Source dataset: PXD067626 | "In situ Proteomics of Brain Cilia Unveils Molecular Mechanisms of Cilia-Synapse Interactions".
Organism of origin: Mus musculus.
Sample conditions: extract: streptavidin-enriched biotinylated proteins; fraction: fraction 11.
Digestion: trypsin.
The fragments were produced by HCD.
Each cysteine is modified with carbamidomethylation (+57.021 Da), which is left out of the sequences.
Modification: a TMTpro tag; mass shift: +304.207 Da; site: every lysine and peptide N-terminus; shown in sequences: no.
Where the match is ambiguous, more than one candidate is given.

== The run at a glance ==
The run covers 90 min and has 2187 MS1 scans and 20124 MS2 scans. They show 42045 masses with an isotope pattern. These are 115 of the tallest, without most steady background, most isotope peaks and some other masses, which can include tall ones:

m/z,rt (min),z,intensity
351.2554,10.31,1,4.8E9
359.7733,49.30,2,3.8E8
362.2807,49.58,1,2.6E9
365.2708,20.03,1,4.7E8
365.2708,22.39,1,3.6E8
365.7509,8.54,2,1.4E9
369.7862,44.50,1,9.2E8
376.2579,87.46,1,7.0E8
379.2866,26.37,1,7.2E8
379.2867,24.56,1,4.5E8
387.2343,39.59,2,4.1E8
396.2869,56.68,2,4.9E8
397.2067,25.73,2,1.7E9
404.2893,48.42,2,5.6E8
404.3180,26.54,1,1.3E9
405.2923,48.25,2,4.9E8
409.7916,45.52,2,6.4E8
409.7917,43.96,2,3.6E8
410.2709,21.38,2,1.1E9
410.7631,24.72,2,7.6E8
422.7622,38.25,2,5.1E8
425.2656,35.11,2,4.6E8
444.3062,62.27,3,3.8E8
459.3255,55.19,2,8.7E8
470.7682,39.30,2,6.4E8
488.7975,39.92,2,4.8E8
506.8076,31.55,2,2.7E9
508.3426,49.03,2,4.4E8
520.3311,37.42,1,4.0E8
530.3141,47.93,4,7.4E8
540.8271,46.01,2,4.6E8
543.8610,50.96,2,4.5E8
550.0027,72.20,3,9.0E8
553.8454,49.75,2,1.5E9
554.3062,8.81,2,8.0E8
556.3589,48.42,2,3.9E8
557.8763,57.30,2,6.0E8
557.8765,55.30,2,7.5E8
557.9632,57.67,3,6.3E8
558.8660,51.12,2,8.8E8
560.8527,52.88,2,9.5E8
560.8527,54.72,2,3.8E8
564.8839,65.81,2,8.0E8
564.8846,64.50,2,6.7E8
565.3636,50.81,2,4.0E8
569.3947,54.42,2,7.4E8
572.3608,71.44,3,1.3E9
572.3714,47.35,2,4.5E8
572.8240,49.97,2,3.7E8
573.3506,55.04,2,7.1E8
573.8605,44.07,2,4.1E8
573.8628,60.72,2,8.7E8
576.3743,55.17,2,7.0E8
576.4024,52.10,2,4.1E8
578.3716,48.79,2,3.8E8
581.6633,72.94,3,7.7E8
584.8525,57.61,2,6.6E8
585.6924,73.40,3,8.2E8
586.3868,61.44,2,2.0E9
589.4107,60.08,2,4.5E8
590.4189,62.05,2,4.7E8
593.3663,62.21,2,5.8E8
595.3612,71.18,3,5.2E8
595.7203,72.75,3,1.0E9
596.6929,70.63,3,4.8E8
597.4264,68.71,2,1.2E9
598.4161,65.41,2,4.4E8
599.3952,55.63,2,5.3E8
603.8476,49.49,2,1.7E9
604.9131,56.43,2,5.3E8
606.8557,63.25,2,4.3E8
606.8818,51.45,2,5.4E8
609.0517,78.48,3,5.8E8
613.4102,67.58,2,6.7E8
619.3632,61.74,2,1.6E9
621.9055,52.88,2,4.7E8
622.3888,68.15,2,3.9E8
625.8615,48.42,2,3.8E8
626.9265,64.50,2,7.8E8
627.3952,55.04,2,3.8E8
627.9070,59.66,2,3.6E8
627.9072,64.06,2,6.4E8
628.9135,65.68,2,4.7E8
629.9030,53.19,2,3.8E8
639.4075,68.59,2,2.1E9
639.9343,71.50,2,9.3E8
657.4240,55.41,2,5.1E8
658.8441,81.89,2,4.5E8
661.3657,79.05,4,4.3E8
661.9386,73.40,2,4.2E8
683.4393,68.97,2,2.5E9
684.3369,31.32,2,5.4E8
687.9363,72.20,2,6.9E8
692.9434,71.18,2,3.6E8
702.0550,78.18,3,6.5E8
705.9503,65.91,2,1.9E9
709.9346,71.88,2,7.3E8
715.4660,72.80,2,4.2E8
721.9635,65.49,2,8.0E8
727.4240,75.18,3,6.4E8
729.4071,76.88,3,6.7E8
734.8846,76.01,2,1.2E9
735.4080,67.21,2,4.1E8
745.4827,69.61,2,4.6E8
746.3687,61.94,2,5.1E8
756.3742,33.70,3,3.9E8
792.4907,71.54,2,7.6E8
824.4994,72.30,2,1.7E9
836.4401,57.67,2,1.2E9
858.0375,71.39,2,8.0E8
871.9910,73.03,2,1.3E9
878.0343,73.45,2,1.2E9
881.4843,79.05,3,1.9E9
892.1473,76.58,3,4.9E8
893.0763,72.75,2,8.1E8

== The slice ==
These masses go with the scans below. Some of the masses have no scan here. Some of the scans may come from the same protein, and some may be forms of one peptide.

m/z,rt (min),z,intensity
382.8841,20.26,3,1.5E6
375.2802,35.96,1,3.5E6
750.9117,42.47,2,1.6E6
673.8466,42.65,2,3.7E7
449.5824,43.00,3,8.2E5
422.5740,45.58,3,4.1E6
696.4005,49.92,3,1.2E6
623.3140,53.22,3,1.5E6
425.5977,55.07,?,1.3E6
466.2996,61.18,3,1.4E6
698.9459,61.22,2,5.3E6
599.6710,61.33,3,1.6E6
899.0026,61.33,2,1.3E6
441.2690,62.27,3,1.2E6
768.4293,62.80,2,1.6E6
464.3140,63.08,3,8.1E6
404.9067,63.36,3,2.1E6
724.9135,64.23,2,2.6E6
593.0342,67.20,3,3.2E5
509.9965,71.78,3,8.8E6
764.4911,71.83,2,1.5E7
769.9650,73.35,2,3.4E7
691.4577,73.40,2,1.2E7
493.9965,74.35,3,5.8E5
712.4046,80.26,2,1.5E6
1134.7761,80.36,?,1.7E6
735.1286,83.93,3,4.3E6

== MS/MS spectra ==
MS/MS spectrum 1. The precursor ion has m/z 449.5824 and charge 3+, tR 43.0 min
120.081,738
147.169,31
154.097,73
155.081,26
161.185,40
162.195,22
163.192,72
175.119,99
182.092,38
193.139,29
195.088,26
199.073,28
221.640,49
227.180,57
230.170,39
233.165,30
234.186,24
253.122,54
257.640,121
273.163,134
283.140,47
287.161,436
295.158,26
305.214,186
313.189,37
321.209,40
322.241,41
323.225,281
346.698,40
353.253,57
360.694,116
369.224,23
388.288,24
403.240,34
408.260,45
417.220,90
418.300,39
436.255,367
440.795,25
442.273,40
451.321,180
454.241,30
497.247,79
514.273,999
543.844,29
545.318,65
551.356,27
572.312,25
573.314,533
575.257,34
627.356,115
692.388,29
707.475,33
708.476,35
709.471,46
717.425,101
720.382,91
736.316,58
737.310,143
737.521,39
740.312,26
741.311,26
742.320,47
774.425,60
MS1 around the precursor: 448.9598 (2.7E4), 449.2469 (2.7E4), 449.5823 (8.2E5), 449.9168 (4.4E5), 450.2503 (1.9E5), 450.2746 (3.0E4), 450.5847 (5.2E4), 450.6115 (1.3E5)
Identified fragments:
| m/z | ion |
|---|---|
| 120.081 | Imm-F |
| 155.081 | internal-PG |
| 175.119 | y1 |
| 257.640 | y5 2+ |
| 283.140 | internal-PGQ |
| 287.161 | b2 2+ |
| 305.214 | tag ion |
| 360.694 | b3 2+ |
| 408.260 | a1 |
| 417.220 | y4 |
| 436.255 | b1 |
| 497.247 | y5-NH3 |
| 514.273 | y5 |
| 545.318 | a2 |
| 573.314 | b2 |
| 627.356 | y6 |
| 692.388 | a3 |
| 720.382 | b3 |
| 774.425 | y7 |
Sequence: MHFLPGQGR, high, 99%

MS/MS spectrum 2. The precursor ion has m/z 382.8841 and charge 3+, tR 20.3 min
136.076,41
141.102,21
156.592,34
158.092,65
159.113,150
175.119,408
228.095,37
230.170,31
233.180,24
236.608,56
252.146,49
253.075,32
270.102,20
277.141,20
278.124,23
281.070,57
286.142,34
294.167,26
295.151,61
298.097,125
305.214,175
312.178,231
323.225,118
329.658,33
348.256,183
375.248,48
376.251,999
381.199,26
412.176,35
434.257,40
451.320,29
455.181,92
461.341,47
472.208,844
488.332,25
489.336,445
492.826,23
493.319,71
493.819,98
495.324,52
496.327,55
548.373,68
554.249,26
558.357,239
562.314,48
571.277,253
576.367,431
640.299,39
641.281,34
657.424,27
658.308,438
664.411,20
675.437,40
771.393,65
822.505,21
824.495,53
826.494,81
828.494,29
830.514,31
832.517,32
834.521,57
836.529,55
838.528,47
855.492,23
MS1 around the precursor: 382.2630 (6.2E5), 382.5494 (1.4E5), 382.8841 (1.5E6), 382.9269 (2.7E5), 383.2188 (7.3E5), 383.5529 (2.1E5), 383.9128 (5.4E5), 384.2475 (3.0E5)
Identified fragments:
| m/z | ion |
|---|---|
| 156.592 | y2 2+ |
| 158.092 | y1-NH3 |
| 175.119 | y1 |
| 228.095 | y3-NH3 2+ |
| 236.608 | y3 2+ |
| 270.102 | internal-CH-CO |
| 286.142 | y4 2+ |
| 294.167 | y2-H2O |
| 295.151 | y2-NH3 |
| 298.097 | internal-CH |
| 305.214 | tag ion |
| 312.178 | y2 |
| 329.658 | y5 2+ |
| 348.256 | a1 |
| 376.251 | b1 |
| 455.181 | y3-NH3 |
| 461.341 | a2 |
| 472.208 | y3 |
| 489.336 | b2 |
| 548.373 | a3 |
| 554.249 | y4-NH3 |
| 558.357 | b3-H2O |
| 571.277 | y4 |
| 576.367 | b3 |
| 640.299 | y5-H2O |
| 641.281 | y5-NH3 |
| 657.424 | b4-H2O |
| 658.308 | y5 |
| 675.437 | b4 |
| 771.393 | y6 |
Sequence: ALSVCHR, high, 99%

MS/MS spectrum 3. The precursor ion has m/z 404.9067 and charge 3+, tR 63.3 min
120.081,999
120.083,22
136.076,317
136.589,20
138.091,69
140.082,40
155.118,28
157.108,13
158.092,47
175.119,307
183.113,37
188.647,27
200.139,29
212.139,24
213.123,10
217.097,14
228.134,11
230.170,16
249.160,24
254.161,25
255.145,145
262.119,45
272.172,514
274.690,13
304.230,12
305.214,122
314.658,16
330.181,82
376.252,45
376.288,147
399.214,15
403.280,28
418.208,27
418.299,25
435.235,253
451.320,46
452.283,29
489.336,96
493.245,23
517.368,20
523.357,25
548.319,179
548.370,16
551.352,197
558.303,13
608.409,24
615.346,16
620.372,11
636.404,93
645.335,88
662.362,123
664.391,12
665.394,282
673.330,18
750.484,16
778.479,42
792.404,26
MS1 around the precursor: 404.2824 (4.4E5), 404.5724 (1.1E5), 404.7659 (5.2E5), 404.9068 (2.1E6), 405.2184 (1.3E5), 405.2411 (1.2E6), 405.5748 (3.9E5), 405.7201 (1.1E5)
Identified fragments:
| m/z | ion |
|---|---|
| 120.081 | Imm-F |
| 136.076 | Imm-Y |
| 136.589 | y2 2+ |
| 157.108 | y1-H2O |
| 158.092 | y1-NH3 |
| 175.119 | y1 |
| 200.139 | internal-NL-CO |
| 228.134 | internal-NL |
| 254.161 | y2-H2O |
| 255.145 | y2-NH3 |
| 262.119 | internal-FN |
| 272.172 | y2 |
| 305.214 | tag ion |
| 376.288 | a1 |
| 418.208 | y3-NH3 |
| 435.235 | y3 |
| 523.357 | a2 |
| 548.319 | y4 |
| 551.352 | b2 |
| 645.335 | y5-NH3 |
| 662.362 | y5 |
| 665.394 | b3 |
| 750.484 | a4 |
| 778.479 | b4 |
| 792.404 | y6-NH3 |
Sequence: VFNLYPR, fairly high, 95%

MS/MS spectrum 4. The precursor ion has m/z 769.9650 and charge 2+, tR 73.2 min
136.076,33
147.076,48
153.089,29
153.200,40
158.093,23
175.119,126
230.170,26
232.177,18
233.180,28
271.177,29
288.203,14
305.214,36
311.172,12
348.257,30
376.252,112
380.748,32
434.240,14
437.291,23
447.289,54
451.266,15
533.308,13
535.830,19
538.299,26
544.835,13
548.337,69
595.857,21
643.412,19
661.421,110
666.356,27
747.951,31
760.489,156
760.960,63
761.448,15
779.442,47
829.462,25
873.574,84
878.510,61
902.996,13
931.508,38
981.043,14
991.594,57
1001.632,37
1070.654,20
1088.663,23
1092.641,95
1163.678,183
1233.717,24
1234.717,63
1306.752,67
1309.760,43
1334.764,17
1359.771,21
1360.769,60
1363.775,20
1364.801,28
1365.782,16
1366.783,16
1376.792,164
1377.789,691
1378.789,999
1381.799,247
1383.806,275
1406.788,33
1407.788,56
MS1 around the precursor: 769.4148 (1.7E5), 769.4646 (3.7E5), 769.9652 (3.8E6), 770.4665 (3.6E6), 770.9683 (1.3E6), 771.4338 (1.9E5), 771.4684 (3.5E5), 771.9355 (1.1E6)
Identified fragments:
| m/z | ion |
|---|---|
| 136.076 | Imm-Y |
| 158.093 | y1-NH3 |
| 175.119 | y1 |
| 271.177 | y2-NH3 |
| 288.203 | y2 |
| 305.214 | tag ion |
| 348.257 | a1 |
| 376.252 | b1 |
| 434.240 | y3-NH3 |
| 447.289 | b2 |
| 451.266 | y3 |
| 538.299 | y4 |
| 548.337 | b3 |
| 643.412 | b4-H2O |
| 661.421 | b4 |
| 666.356 | y5 |
| 760.489 | b5 |
| 760.960 | p-H2O 2+ |
| 761.448 | p-NH3 2+ |
| 779.442 | y6 |
| 873.574 | b6 |
| 878.510 | y7 |
| 991.594 | y8 |
| 1001.632 | b7 |
| 1070.654 | b8-H2O |
| 1088.663 | b8 |
| 1092.641 | y9 |
| 1163.678 | y10 |
| 1233.717 | b9-H2O |
| 1364.801 | b10 |
Sequence: AATIVIQSYLR, high, 99%

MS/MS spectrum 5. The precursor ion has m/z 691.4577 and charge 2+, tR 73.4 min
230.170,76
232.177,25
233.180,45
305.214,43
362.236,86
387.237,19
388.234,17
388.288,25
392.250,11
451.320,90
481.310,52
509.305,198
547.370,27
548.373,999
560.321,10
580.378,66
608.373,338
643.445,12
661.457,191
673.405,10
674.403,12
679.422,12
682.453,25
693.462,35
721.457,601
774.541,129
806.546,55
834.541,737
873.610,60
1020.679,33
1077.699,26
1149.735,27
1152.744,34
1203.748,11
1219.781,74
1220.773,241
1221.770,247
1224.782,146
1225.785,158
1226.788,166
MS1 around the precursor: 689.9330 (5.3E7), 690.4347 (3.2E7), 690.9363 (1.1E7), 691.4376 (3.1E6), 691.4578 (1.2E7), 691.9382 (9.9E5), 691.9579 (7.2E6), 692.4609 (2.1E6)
Identified fragments:
| m/z | ion |
|---|---|
| 305.214 | tag ion |
| 362.236 | b1 |
| 451.320 | y1 |
| 481.310 | a2 |
| 509.305 | b2 |
| 548.373 | y2 |
| 580.378 | a3 |
| 608.373 | b3 |
| 643.445 | y3-H2O |
| 661.457 | y3 |
| 682.453 | p-H2O 2+ |
| 693.462 | a4 |
| 721.457 | b4 |
| 774.541 | y4 |
| 806.546 | a5 |
| 834.541 | b5 |
| 873.610 | y5 |
| 1020.679 | y6 |
Sequence: GFVLLPK, high, 99%

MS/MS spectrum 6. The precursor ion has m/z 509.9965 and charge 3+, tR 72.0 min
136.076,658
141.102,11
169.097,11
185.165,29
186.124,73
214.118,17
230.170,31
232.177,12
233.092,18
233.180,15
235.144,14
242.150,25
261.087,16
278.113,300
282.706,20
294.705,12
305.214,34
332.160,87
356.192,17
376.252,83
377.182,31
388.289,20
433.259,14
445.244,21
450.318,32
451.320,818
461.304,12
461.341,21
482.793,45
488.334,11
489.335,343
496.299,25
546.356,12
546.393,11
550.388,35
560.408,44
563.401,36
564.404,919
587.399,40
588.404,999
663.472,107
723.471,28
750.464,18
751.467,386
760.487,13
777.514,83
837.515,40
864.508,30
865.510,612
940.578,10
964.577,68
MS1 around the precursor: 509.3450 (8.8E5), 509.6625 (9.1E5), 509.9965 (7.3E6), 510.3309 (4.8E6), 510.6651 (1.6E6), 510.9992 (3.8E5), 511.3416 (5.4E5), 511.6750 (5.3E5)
Identified fragments:
| m/z | ion |
|---|---|
| 136.076 | Imm-Y |
| 186.124 | internal-NV-CO |
| 214.118 | internal-NV |
| 278.113 | internal-YN |
| 282.706 | y2 2+ |
| 305.214 | tag ion |
| 376.252 | b1 |
| 377.182 | internal-VYN |
| 451.320 | y1 |
| 461.341 | a2 |
| 489.335 | b2 |
| 546.393 | y2-H2O |
| 560.408 | a3 |
| 564.404 | y2 |
| 588.404 | b3 |
| 663.472 | y3 |
| 723.471 | a4 |
| 751.467 | b4 |
| 760.487 | y4-NH3 |
| 777.514 | y4 |
| 837.515 | a5 |
| 865.510 | b5 |
| 940.578 | y5 |
| 964.577 | b6 |
Sequence: ALVYNVLK, high, 99%

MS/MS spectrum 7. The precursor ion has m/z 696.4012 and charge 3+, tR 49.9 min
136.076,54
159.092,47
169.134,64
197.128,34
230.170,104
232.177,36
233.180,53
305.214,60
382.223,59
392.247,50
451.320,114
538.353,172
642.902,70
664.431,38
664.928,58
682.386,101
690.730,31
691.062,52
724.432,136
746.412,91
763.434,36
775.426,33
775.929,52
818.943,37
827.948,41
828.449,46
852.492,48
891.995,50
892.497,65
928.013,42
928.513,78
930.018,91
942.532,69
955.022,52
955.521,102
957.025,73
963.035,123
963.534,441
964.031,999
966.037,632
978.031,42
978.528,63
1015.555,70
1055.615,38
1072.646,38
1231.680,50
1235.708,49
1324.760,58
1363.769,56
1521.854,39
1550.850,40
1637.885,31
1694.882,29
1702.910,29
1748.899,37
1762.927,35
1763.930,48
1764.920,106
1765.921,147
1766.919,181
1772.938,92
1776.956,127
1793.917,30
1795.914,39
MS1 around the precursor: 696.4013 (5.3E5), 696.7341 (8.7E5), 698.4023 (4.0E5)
Identified fragments:
| m/z | ion |
|---|---|
| 136.076 | Imm-Y |
| 159.092 | Imm-W |
| 305.214 | tag ion |
| 382.223 | b4 2+ |
| 392.247 | b1 |
| 451.320 | y1 |
| 538.353 | y2 |
| 682.386 | b9 2+ |
| 690.730 | p-NH3 3+ |
| 691.062 | p-NH3 3+ isotope |
| 724.432 | y3 |
| 746.412 | b4-NH3 |
| 763.434 | b4 |
| 775.426 | b10 2+ |
| 775.929 | b10 2+ isotope |
| 818.943 | b11 2+ |
| 852.492 | y4 |
| 942.532 | b6-NH3 |
| 1015.555 | y5 |
| 1055.615 | b7-NH3 |
| 1072.646 | b7 |
| 1235.708 | b8 |
| 1324.760 | y8 |
| 1363.769 | b9 |
Sequence: SSQRPVIYQWSK, high, 99%

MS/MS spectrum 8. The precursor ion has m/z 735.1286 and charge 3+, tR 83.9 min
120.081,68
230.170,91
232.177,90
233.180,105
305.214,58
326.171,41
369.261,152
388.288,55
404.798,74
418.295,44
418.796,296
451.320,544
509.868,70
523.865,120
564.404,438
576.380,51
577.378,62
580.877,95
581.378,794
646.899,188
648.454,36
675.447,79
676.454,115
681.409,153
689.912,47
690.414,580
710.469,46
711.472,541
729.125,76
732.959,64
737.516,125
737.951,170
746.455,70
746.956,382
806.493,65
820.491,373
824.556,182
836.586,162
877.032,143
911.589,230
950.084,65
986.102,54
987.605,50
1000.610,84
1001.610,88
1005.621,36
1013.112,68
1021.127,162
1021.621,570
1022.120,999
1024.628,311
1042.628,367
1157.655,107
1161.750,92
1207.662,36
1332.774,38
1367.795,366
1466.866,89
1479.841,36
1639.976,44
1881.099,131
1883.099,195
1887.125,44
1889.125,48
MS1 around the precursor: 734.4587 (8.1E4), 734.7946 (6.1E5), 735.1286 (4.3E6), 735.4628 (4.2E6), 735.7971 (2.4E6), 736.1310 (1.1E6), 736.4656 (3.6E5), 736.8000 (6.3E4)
Identified fragments:
| m/z | ion |
|---|---|
| 120.081 | Imm-F |
| 305.214 | tag ion |
| 326.171 | internal-PLD |
| 369.261 | b1 2+ |
| 418.796 | b2 2+ |
| 451.320 | y1 |
| 523.865 | b4 2+ |
| 564.404 | y2 |
| 581.378 | b5 2+ |
| 646.899 | b6 2+ |
| 681.409 | b7-H2O 2+ |
| 690.414 | b7 2+ |
| 711.472 | y3 |
| 729.125 | p-H2O 3+ |
| 737.516 | b1 |
| 737.951 | b8-H2O 2+ |
| 746.956 | b8 2+ |
| 820.491 | b9 2+ |
| 824.556 | y4 |
| 836.586 | b2 |
| 877.032 | b10 2+ |
| 911.589 | y5 |
| 1024.628 | y6-H2O |
| 1042.628 | y6 |
| 1157.655 | y7 |
| 1161.750 | b5 |
| 1367.795 | y9 |
| 1466.866 | y10 |
| 1639.976 | b9 |
Sequence: KVPLDMSLFLK, high, 99%

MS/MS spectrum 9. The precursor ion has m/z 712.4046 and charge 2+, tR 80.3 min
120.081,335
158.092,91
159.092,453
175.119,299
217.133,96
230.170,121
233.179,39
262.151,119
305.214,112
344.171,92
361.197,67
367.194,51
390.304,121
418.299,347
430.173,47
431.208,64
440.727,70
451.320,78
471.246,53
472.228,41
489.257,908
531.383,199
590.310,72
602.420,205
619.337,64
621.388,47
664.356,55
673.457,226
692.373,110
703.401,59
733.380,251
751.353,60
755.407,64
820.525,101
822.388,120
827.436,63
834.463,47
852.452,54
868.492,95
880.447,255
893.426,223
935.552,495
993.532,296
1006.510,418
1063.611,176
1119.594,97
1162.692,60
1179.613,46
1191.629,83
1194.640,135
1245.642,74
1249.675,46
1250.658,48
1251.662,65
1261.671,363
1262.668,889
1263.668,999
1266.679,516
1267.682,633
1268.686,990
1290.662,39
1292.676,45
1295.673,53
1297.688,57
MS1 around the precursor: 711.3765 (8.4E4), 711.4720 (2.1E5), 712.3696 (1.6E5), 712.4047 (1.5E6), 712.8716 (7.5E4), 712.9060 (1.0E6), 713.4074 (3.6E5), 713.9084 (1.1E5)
Identified fragments:
| m/z | ion |
|---|---|
| 120.081 | Imm-F |
| 158.092 | y1-NH3 |
| 159.092 | Imm-W |
| 175.119 | y1 |
| 305.214 | tag ion |
| 344.171 | y2-NH3 |
| 361.197 | y2 |
| 390.304 | a1 |
| 418.299 | b1 |
| 430.173 | internal-DQW |
| 471.246 | y3-H2O |
| 472.228 | y3-NH3 |
| 489.257 | y3 |
| 531.383 | b2 |
| 602.420 | b3 |
| 673.457 | b4 |
| 703.401 | p-H2O 2+ |
| 751.353 | y5 |
| 820.525 | b5 |
| 822.388 | y6 |
| 893.426 | y7 |
| 935.552 | b6 |
| 1006.510 | y8 |
| 1063.611 | b7 |
Sequence: LLAAFDQWR, high, 99%

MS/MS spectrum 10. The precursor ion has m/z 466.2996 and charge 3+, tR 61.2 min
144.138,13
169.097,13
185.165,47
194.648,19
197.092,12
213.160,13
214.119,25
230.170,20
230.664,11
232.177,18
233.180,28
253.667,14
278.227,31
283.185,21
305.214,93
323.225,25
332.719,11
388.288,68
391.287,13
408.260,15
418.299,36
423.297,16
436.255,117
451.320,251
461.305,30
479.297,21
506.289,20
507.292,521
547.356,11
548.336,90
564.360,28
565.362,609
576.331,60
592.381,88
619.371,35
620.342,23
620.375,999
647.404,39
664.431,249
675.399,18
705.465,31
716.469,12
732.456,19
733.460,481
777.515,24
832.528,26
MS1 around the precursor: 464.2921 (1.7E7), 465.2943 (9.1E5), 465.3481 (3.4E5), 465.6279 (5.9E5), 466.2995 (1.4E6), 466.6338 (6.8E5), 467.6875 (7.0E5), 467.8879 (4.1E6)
Identified fragments:
| m/z | ion |
|---|---|
| 185.165 | internal-IV-CO |
| 213.160 | internal-IV |
| 214.119 | internal-VN |
| 283.185 | y2 2+ |
| 305.214 | tag ion |
| 332.719 | y3 2+ |
| 408.260 | a1 |
| 436.255 | b1 |
| 451.320 | y1 |
| 479.297 | a2 |
| 507.292 | b2 |
| 547.356 | y2-H2O |
| 548.336 | y2-NH3 |
| 565.362 | y2 |
| 592.381 | a3 |
| 620.375 | b3 |
| 647.404 | y3-NH3 |
| 664.431 | y3 |
| 705.465 | a4 |
| 733.460 | b4 |
| 777.515 | y4 |
| 832.528 | b5 |
Sequence: MAIIVNK, high, 99%

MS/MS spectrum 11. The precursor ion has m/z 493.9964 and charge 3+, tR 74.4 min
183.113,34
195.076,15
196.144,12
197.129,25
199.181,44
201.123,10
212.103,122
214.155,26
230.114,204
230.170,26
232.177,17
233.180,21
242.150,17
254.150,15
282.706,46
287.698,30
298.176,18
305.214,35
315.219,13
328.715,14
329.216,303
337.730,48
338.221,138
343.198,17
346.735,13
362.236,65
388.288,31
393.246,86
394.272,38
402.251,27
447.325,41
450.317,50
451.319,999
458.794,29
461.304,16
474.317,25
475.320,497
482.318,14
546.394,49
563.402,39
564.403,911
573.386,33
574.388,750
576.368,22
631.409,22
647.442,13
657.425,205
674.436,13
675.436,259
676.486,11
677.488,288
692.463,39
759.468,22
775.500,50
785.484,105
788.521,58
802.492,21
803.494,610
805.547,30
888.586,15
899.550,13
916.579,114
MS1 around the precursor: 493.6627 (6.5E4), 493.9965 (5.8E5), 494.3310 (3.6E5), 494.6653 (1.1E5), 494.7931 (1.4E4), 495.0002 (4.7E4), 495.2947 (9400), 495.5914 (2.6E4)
Identified fragments:
| m/z | ion |
|---|---|
| 183.113 | internal-VT-H2O |
| 201.123 | internal-VT |
| 212.103 | internal-TQ-H2O |
| 214.155 | internal-QL-CO |
| 230.114 | internal-TQ |
| 242.150 | internal-QL |
| 282.706 | y2 2+ |
| 305.214 | tag ion |
| 343.198 | internal-TQL |
| 362.236 | b1 |
| 447.325 | a2 |
| 451.319 | y1 |
| 475.320 | b2 |
| 546.394 | a3 |
| 564.403 | y2 |
| 574.388 | b3 |
| 647.442 | a4 |
| 657.425 | b4-H2O |
| 675.436 | b4 |
| 677.488 | y3 |
| 775.500 | a5 |
| 785.484 | b5-H2O |
| 788.521 | y4-NH3 |
| 803.494 | b5 |
| 805.547 | y4 |
| 888.586 | y5-H2O |
| 899.550 | b6-NH3 |
| 916.579 | b6 |
Sequence: GLVTQLLK, high, 99%

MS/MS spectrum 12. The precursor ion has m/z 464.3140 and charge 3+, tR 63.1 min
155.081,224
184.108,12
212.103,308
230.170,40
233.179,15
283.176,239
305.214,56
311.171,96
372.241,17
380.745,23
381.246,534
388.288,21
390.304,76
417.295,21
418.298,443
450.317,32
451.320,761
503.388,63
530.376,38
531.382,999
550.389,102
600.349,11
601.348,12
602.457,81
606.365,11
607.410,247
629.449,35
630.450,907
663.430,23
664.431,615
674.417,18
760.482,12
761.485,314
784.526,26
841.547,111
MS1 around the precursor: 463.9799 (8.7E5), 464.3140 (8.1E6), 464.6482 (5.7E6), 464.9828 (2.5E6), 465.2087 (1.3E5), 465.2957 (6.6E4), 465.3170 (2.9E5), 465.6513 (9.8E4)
Identified fragments:
| m/z | ion |
|---|---|
| 155.081 | internal-PG |
| 212.103 | internal-PGG |
| 305.214 | tag ion |
| 311.171 | internal-VPGG |
| 381.246 | y5 2+ |
| 390.304 | a1 |
| 418.298 | b1 |
| 451.320 | y1 |
| 503.388 | a2 |
| 531.382 | b2 |
| 550.389 | y2 |
| 602.457 | a3 |
| 607.410 | y3 |
| 630.450 | b3 |
| 664.431 | y4 |
| 761.485 | y5 |
| 784.526 | b5 |
| 841.547 | b6 |
Sequence: LIVPGGVK, high, 99%

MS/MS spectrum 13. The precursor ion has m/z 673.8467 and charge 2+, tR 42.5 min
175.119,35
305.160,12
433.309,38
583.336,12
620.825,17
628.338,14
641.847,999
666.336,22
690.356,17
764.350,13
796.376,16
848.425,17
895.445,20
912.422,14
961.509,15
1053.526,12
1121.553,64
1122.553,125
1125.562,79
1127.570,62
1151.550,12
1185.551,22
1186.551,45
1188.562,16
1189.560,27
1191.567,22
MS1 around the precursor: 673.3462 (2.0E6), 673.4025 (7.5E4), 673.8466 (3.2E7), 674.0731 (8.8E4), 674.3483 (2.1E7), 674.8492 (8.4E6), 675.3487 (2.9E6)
Identified fragments:
| m/z | ion |
|---|---|
| 175.119 | y1 |
| 305.160 | y2-NH3 |
| 641.847 | p-CH4SO 2+ |
| 796.376 | y6 |
| 848.425 | b5-CH4SO |
| 895.445 | y7 |
| 912.422 | b5 |
| 961.509 | b6-CH4SO |
Sequence: M[+15.9949]VSCNIFR, fairly high, 90%

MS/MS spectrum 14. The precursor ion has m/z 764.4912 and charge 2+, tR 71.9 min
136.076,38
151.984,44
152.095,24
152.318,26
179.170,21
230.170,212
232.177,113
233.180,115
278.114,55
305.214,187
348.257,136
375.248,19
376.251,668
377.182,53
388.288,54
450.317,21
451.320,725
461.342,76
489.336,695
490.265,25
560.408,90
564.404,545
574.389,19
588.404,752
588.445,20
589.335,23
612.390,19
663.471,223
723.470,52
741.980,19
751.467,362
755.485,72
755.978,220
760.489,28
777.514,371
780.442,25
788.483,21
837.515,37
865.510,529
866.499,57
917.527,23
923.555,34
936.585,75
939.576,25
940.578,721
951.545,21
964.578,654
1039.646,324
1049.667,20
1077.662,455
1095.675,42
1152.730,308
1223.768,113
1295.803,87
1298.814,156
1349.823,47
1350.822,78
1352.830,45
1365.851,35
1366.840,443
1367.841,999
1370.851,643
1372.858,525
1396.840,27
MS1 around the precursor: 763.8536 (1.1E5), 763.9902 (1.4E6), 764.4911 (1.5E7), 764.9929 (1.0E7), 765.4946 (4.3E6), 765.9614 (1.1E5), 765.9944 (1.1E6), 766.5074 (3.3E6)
The same neutral mass as scan 6, in a different charge state and at about the same time. Recurring here: that scan's b4, b5, b6, y1, y2, y3, y4 and y5.
Identified fragments:
| m/z | ion |
|---|---|
| 136.076 | Imm-Y |
| 278.114 | internal-YN |
| 305.214 | tag ion |
| 348.257 | a1 |
| 376.251 | b1 |
| 377.182 | internal-VYN |
| 451.320 | y1 |
| 461.342 | a2 |
| 489.336 | b2 |
| 490.265 | internal-LVYN |
| 560.408 | a3 |
| 564.404 | y2 |
| 588.404 | b3 |
| 663.471 | y3 |
| 723.470 | a4 |
| 751.467 | b4 |
| 755.485 | p-H2O 2+ |
| 755.978 | p-NH3 2+ |
| 760.489 | y4-NH3 |
| 777.514 | y4 |
| 837.515 | a5 |
| 865.510 | b5 |
| 923.555 | y5-NH3 |
| 936.585 | a6 |
| 940.578 | y5 |
| 964.578 | b6 |
| 1039.646 | y6 |
| 1049.667 | a7 |
| 1077.662 | b7 |
| 1152.730 | y7 |
Sequence: ALVYNVLK, high, 99%

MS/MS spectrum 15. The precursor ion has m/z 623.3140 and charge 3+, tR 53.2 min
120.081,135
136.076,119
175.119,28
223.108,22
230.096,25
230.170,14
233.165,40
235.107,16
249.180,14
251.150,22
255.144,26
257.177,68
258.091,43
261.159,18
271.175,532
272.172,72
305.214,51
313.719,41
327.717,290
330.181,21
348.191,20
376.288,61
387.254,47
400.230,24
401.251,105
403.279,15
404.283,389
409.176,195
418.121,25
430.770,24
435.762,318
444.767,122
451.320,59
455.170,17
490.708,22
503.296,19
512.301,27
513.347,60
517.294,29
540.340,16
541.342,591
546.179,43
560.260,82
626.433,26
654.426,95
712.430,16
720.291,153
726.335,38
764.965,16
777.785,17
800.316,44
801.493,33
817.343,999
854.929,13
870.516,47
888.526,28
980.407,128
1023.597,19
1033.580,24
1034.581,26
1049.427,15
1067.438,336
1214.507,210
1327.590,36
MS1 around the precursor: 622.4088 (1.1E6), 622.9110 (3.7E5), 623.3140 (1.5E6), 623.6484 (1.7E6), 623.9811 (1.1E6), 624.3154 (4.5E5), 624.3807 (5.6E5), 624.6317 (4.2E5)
Identified fragments:
| m/z | ion |
|---|---|
| 120.081 | Imm-F |
| 136.076 | Imm-Y |
| 175.119 | y1 |
| 230.096 | internal-PC-CO |
| 233.165 | internal-LF-CO |
| 235.107 | internal-FS |
| 251.150 | internal-HL |
| 255.144 | y2-NH3 |
| 258.091 | internal-PC |
| 261.159 | internal-LF |
| 271.175 | b2 2+ |
| 272.172 | y2 |
| 305.214 | tag ion |
| 327.717 | b3 2+ |
| 330.181 | internal-LFS-H2O |
| 348.191 | internal-LFS |
| 376.288 | a1 |
| 400.230 | y3 |
| 401.251 | b4 2+ |
| 404.283 | b1 |
| 409.176 | y6 2+ |
| 418.121 | internal-PCC |
| 435.762 | b5-H2O 2+ |
| 444.767 | b5 2+ |
| 490.708 | y7 2+ |
| 513.347 | a2 |
| 517.294 | b6-H2O 2+ |
| 541.342 | b2 |
| 546.179 | internal-PCCQ |
| 560.260 | y4 |
| 626.433 | a3 |
| 654.426 | b3 |
| 720.291 | y5 |
| 800.316 | y6-NH3 |
| 801.493 | b4 |
| 817.343 | y6 |
| 870.516 | b5-H2O |
| 888.526 | b5 |
| 980.407 | y7 |
| 1033.580 | b6-H2O |
| 1034.581 | b6-H2O isotope |
| 1049.427 | y8-H2O |
| 1067.438 | y8 |
| 1214.507 | y9 |
| 1327.590 | y10 |
Sequence: VHLFSYPCCQPR, high, 99%

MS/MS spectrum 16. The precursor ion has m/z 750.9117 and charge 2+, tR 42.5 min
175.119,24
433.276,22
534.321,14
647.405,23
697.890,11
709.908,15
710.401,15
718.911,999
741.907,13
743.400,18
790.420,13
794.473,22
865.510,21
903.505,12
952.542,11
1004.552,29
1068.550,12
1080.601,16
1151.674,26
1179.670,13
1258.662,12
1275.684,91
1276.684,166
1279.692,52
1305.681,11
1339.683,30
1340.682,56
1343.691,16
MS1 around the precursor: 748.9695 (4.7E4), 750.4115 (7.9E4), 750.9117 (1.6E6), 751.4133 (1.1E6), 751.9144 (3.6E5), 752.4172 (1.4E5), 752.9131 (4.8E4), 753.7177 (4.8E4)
Identified fragments:
| m/z | ion |
|---|---|
| 175.119 | y1 |
| 433.276 | b1 |
| 534.321 | b2 |
| 647.405 | b3 |
| 718.911 | p-CH4SO 2+ |
| 741.907 | p-H2O 2+ |
| 790.420 | y7-CH4SO |
| 794.473 | b4 |
| 865.510 | b5 |
| 903.505 | y8-CH4SO |
| 952.542 | b6 |
| 1004.552 | y9-CH4SO |
| 1068.550 | y9 |
| 1080.601 | b7 |
| 1151.674 | a8 |
| 1179.670 | b8 |
Sequence: QTLFASQVM[+15.9949]R, fairly high, 90%

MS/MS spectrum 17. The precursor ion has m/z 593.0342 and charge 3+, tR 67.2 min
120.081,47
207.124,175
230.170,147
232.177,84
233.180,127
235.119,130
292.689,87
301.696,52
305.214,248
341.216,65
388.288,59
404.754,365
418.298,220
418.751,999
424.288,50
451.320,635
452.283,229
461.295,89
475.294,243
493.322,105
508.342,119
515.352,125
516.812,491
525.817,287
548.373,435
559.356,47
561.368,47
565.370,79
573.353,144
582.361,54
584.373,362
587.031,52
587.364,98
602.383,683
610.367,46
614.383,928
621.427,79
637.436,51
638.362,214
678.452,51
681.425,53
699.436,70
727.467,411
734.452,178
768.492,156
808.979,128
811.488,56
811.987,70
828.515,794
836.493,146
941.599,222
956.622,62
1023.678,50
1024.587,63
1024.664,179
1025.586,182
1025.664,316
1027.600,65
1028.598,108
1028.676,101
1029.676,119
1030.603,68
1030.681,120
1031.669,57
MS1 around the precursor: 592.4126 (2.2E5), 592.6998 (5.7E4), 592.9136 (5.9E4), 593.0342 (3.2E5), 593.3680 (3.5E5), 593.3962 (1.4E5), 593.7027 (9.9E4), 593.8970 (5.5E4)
Identified fragments:
| m/z | ion |
|---|---|
| 207.124 | internal-PH-CO |
| 235.119 | internal-PH |
| 305.214 | tag ion |
| 418.751 | b5 2+ |
| 451.320 | y1 |
| 475.294 | b6 2+ |
| 515.352 | b2 |
| 516.812 | b7-H2O 2+ |
| 525.817 | b7 2+ |
| 573.353 | b8-H2O 2+ |
| 582.361 | b8 2+ |
| 584.373 | b3-H2O |
| 587.031 | p-H2O 3+ |
| 587.364 | p-NH3 3+ |
| 602.383 | b3 |
| 614.383 | y2 |
| 681.425 | b4-H2O |
| 699.436 | b4 |
| 727.467 | y3 |
| 811.488 | y4-NH3 |
| 828.515 | y4 |
| 836.493 | b5 |
| 941.599 | y5 |
Sequence: PLSPHLTIYK, high, 99%

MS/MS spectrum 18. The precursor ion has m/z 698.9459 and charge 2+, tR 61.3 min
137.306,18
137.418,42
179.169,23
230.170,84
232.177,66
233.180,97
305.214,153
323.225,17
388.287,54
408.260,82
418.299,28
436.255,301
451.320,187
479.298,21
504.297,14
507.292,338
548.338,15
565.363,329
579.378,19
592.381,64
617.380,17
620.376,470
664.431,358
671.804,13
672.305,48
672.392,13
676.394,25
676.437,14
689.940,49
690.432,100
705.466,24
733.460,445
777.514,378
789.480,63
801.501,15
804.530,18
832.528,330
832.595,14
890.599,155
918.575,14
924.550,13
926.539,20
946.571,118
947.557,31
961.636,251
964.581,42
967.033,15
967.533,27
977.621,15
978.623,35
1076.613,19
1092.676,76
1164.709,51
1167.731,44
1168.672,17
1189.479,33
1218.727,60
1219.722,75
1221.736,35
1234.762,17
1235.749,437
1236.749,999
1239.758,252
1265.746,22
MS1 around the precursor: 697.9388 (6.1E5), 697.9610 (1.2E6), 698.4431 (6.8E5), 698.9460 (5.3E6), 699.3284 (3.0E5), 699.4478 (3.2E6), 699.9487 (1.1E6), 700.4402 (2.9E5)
Same neutral mass as scan 10, at another charge and at about the same time. Recurring here: that scan's b2, b3, b4, b5, y1, y2, y3 and y4.
Identified fragments:
| m/z | ion |
|---|---|
| 305.214 | tag ion |
| 408.260 | a1 |
| 436.255 | b1 |
| 451.320 | y1 |
| 479.298 | a2 |
| 507.292 | b2 |
| 548.338 | y2-NH3 |
| 565.363 | y2 |
| 592.381 | a3 |
| 620.376 | b3 |
| 664.431 | y3 |
| 689.940 | p-H2O 2+ |
| 690.432 | p-NH3 2+ |
| 705.466 | a4 |
| 733.460 | b4 |
| 777.514 | y4 |
| 804.530 | a5 |
| 832.528 | b5 |
| 890.599 | y5 |
| 918.575 | a6 |
| 946.571 | b6 |
| 961.636 | y6 |
Sequence: MAIIVNK, high, 99%

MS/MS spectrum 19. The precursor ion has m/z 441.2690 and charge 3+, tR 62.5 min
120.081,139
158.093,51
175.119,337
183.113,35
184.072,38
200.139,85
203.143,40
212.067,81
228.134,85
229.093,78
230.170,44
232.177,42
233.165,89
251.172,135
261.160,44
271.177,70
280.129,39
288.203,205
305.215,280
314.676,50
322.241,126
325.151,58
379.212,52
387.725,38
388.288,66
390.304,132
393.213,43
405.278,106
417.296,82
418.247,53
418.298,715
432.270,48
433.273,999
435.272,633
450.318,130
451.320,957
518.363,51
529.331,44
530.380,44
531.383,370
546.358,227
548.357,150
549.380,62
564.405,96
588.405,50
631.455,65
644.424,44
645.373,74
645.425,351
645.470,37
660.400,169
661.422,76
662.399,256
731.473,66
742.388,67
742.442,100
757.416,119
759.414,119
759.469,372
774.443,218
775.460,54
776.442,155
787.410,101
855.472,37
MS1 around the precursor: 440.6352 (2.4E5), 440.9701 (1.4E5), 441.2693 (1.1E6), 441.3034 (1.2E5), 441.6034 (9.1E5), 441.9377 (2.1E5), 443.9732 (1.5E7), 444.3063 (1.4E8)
Identified fragments:
| m/z | ion |
|---|---|
| 120.081 | Imm-F |
| 158.093 | y1-NH3 |
| 175.119 | y1 |
| 200.139 | internal-IN-CO |
| 228.134 | internal-IN |
| 229.093 | internal-NN |
| 233.165 | internal-IF-CO |
| 261.160 | internal-IF |
| 271.177 | y2-NH3 |
| 288.203 | y2 |
| 305.215 | tag ion |
| 405.278 | a1 |
| 418.247 | y3-NH3 |
| 433.273 | b1 |
| 435.272 | y3 |
| 518.363 | a2 |
| 529.331 | b2-NH3 |
| 546.358 | b2 |
| 548.357 | y4 |
| 645.373 | y5-NH3 |
| 660.400 | b3 |
| 662.399 | y5 |
| 757.416 | b4-NH3 |
| 759.414 | y6-NH3 |
| 774.443 | b4 |
| 776.442 | y6 |
Sequence: QINNIFLR, high, 99%

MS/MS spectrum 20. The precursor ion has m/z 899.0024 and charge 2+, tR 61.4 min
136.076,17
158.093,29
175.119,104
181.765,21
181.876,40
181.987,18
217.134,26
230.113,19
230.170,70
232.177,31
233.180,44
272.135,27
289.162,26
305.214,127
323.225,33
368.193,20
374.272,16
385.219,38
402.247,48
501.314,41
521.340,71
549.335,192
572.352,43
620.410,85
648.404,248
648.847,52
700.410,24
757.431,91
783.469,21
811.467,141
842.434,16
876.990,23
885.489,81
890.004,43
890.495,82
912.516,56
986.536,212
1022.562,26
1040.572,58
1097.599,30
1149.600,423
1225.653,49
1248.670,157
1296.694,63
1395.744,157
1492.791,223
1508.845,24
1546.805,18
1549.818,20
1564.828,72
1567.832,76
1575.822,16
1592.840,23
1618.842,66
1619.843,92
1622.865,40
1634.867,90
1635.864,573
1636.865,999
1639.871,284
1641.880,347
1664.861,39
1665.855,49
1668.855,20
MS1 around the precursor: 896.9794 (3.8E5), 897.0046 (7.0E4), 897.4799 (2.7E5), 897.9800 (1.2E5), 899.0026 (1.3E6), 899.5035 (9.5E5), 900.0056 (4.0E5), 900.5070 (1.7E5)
Identified fragments:
| m/z | ion |
|---|---|
| 136.076 | Imm-Y |
| 158.093 | y1-NH3 |
| 175.119 | y1 |
| 230.113 | internal-TQ |
| 272.135 | y2-NH3 |
| 289.162 | y2 |
| 305.214 | tag ion |
| 374.272 | a1 |
| 385.219 | y3-NH3 |
| 402.247 | y3 |
| 501.314 | y4 |
| 521.340 | a2 |
| 549.335 | b2 |
| 572.352 | y5 |
| 620.410 | a3 |
| 648.404 | b3 |
| 700.410 | y6 |
| 757.431 | y7 |
| 783.469 | a4 |
| 811.467 | b4 |
| 885.489 | y8 |
| 890.004 | p-H2O 2+ |
| 890.495 | p-NH3 2+ |
| 912.516 | b5 |
| 986.536 | y9 |
| 1022.562 | b6-H2O |
| 1040.572 | b6 |
| 1097.599 | b7 |
| 1149.600 | y10 |
| 1225.653 | b8 |
| 1248.670 | y11 |
| 1296.694 | b9 |
| 1508.845 | b11 |
Sequence: PFVYTQGQAVLNR, high, 99%

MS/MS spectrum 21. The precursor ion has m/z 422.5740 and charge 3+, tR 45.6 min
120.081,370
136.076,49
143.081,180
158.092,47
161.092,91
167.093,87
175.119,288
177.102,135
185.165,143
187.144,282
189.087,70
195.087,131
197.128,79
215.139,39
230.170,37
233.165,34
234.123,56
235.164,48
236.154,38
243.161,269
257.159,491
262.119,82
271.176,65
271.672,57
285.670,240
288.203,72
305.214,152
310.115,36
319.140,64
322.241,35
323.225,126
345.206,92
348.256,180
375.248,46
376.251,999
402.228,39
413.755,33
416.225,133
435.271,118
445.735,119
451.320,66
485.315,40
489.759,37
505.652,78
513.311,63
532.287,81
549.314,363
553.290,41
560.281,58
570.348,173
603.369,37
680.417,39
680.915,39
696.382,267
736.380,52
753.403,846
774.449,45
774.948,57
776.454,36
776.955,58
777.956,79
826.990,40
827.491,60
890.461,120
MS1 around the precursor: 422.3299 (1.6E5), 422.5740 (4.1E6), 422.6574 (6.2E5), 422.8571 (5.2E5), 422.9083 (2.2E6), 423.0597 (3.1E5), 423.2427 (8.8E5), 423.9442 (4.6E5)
Identified fragments:
| m/z | ion |
|---|---|
| 120.081 | Imm-F |
| 158.092 | y1-NH3 |
| 167.093 | internal-HG-CO |
| 175.119 | y1 |
| 195.087 | internal-HG |
| 234.123 | internal-FN-CO |
| 257.159 | b2 2+ |
| 262.119 | internal-FN |
| 271.176 | y2-NH3 |
| 285.670 | b3 2+ |
| 288.203 | y2 |
| 305.214 | tag ion |
| 319.140 | internal-GFN |
| 348.256 | a1 |
| 376.251 | b1 |
| 416.225 | b5 2+ |
| 435.271 | y3 |
| 445.735 | y7 2+ |
| 485.315 | a2 |
| 489.759 | b6 2+ |
| 513.311 | b2 |
| 532.287 | y4-NH3 |
| 549.314 | y4 |
| 696.382 | y5 |
| 736.380 | y6-NH3 |
| 753.403 | y6 |
| 890.461 | y7 |
Sequence: AHGFNFIR, high, 99%

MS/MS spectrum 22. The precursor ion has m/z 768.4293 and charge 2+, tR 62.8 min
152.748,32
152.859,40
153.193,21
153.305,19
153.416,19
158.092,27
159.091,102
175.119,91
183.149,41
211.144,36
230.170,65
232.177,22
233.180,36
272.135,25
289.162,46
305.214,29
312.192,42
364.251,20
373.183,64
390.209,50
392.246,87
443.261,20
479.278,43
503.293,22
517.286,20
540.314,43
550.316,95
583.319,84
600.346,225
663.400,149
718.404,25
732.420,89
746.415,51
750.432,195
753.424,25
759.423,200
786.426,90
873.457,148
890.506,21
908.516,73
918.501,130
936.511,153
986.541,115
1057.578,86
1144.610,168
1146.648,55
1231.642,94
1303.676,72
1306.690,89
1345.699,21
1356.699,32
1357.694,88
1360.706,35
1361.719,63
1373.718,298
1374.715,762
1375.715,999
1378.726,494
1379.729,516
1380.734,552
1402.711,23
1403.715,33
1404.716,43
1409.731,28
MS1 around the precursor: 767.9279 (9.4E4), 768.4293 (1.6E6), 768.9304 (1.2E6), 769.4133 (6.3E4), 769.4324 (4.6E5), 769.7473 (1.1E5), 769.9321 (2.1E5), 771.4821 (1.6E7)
Identified fragments:
| m/z | ion |
|---|---|
| 158.092 | y1-NH3 |
| 159.091 | Imm-W |
| 175.119 | y1 |
| 272.135 | y3-NH3 |
| 289.162 | y3 |
| 305.214 | tag ion |
| 312.192 | internal-PIT |
| 364.251 | a1 |
| 373.183 | y4-NH3 |
| 390.209 | y4 |
| 392.246 | b1 |
| 479.278 | b2 |
| 503.293 | y5 |
| 550.316 | b3 |
| 583.319 | y6-NH3 |
| 600.346 | y6 |
| 663.400 | b4 |
| 732.420 | b5-H2O |
| 750.432 | b5 |
| 759.423 | p-H2O 2+ |
| 786.426 | y7 |
| 873.457 | y8 |
| 908.516 | a6 |
| 918.501 | b6-H2O |
| 936.511 | b6 |
| 986.541 | y9 |
| 1057.578 | y10 |
| 1144.610 | y11 |
| 1146.648 | b8 |
Sequence: SSALSWPITGGR, high, 99%

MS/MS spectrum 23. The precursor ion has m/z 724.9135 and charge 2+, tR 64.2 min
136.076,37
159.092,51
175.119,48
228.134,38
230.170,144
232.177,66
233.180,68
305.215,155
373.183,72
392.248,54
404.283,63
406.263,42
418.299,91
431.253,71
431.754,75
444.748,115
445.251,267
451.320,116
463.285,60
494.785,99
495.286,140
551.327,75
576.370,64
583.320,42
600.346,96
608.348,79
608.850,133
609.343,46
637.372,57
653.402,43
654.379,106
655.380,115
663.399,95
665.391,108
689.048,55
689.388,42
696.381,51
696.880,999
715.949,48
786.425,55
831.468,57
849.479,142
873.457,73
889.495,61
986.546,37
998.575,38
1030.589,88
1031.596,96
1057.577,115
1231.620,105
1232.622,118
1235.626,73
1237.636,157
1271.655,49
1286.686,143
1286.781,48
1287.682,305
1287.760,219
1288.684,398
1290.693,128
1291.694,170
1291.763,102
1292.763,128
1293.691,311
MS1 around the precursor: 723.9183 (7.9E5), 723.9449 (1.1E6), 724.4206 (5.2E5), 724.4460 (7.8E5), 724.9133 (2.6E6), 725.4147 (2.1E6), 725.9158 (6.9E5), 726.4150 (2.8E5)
Against scan 22, the neutral mass is about 87.03 Da lighter. Shared peaks include scan 22's b1, y1, y6, y7, y8, y9 and y10. Moved by the same mass: that scan's b3 to 463.285 (b2 here), b4 to 576.370 (b3 here), b5 to 663.399 (b4 here), b6 to 849.479 (b5 here).
Identified fragments:
| m/z | ion |
|---|---|
| 159.092 | Imm-W |
| 175.119 | y1 |
| 305.215 | tag ion |
| 373.183 | y4-NH3 |
| 392.248 | b1 |
| 463.285 | b2 |
| 576.370 | b3 |
| 583.320 | y6-NH3 |
| 600.346 | y6 |
| 663.399 | b4 |
| 786.425 | y7 |
| 831.468 | b5-H2O |
| 849.479 | b5 |
| 873.457 | y8 |
| 986.546 | y9 |
| 1057.577 | y10 |
Sequence: SALSWPITGGR, fairly high, 90%

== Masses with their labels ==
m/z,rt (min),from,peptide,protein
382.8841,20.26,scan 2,ALSVCHR,Sdhc
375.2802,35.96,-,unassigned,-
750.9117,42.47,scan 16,QTLFASQVM[+15.9949]R,Nt5c2
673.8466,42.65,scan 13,M[+15.9949]VSCNIFR,Ppp2r5e
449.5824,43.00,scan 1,MHFLPGQGR,Llgl1
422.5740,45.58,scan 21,AHGFNFIR,Nt5c2
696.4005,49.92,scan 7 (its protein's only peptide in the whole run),SSQRPVIYQWSK,Lgi1 (rests on one peptide)
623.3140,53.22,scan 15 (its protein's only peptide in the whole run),VHLFSYPCCQPR,Eml2 (rests on one peptide)
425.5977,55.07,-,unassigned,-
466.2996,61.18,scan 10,MAIIVNK,Xpo1
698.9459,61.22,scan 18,MAIIVNK,Xpo1
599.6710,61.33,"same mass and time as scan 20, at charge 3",PFVYTQGQAVLNR,Rnpep
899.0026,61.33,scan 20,PFVYTQGQAVLNR,Rnpep
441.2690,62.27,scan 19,QINNIFLR,Ppp2r5e (or a close relative)
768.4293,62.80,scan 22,SSALSWPITGGR,Llgl1
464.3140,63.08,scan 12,LIVPGGVK,Dpysl2 (or a close relative)
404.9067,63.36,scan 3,VFNLYPR,Dpysl2
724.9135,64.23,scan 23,SALSWPITGGR,Llgl1
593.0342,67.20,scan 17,PLSPHLTIYK,Sdhc
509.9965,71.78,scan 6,ALVYNVLK,Ppp2r5e (or a close relative)
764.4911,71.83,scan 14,ALVYNVLK,Ppp2r5e (or a close relative)
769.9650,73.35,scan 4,AATIVIQSYLR,Myo5a
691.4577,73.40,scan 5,GFVLLPK,Coro7
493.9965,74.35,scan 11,GLVTQLLK,Psmd5
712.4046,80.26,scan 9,LLAAFDQWR,Dpysl2
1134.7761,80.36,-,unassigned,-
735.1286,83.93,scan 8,KVPLDMSLFLK,Myo5a

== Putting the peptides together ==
- Scans 1, 22 and 23: 3 peptides of Lethal(2) giant larvae protein homolog 1 (Llgl1, Q80Y17). These scans cover residues 81-89 and 424-435 of its 1036 residues.
- Scans 2 and 17: 2 peptides of Succinate dehydrogenase cytochrome b560 subunit, mitochondrial (Sdhc, Q9CZB0). These scans cover residues 51-60 and 66-72 of its 169 residues.
- Scans 3, 9 and 12: 3 peptides of Dihydropyrimidinase-related protein 2 (Dpysl2, O08553). These scans cover residues 49-56, 116-124 and 391-397 of its 572 residues. 1 of the peptides could also come from a close relative.
- Scans 4 and 8: 2 peptides of Unconventional myosin-Va (Myo5a, Q99104). These scans cover residues 839-849 and 1147-1157 of its 1853 residues.
- Scans 6, 13, 14 and 19: 3 peptides of Serine/threonine-protein phosphatase 2A 56 kDa regulatory subunit epsilon isoform (Ppp2r5e, Q61151). These scans cover residues 118-125, 220-227 and 405-412 of its 467 residues. 2 of the peptides could also come from a close relative.
- Scans 16 and 21: 2 peptides of Cytosolic purine 5'-nucleotidase (Nt5c2, Q3V1L4). These scans cover residues 122-129 and 447-456 of its 560 residues.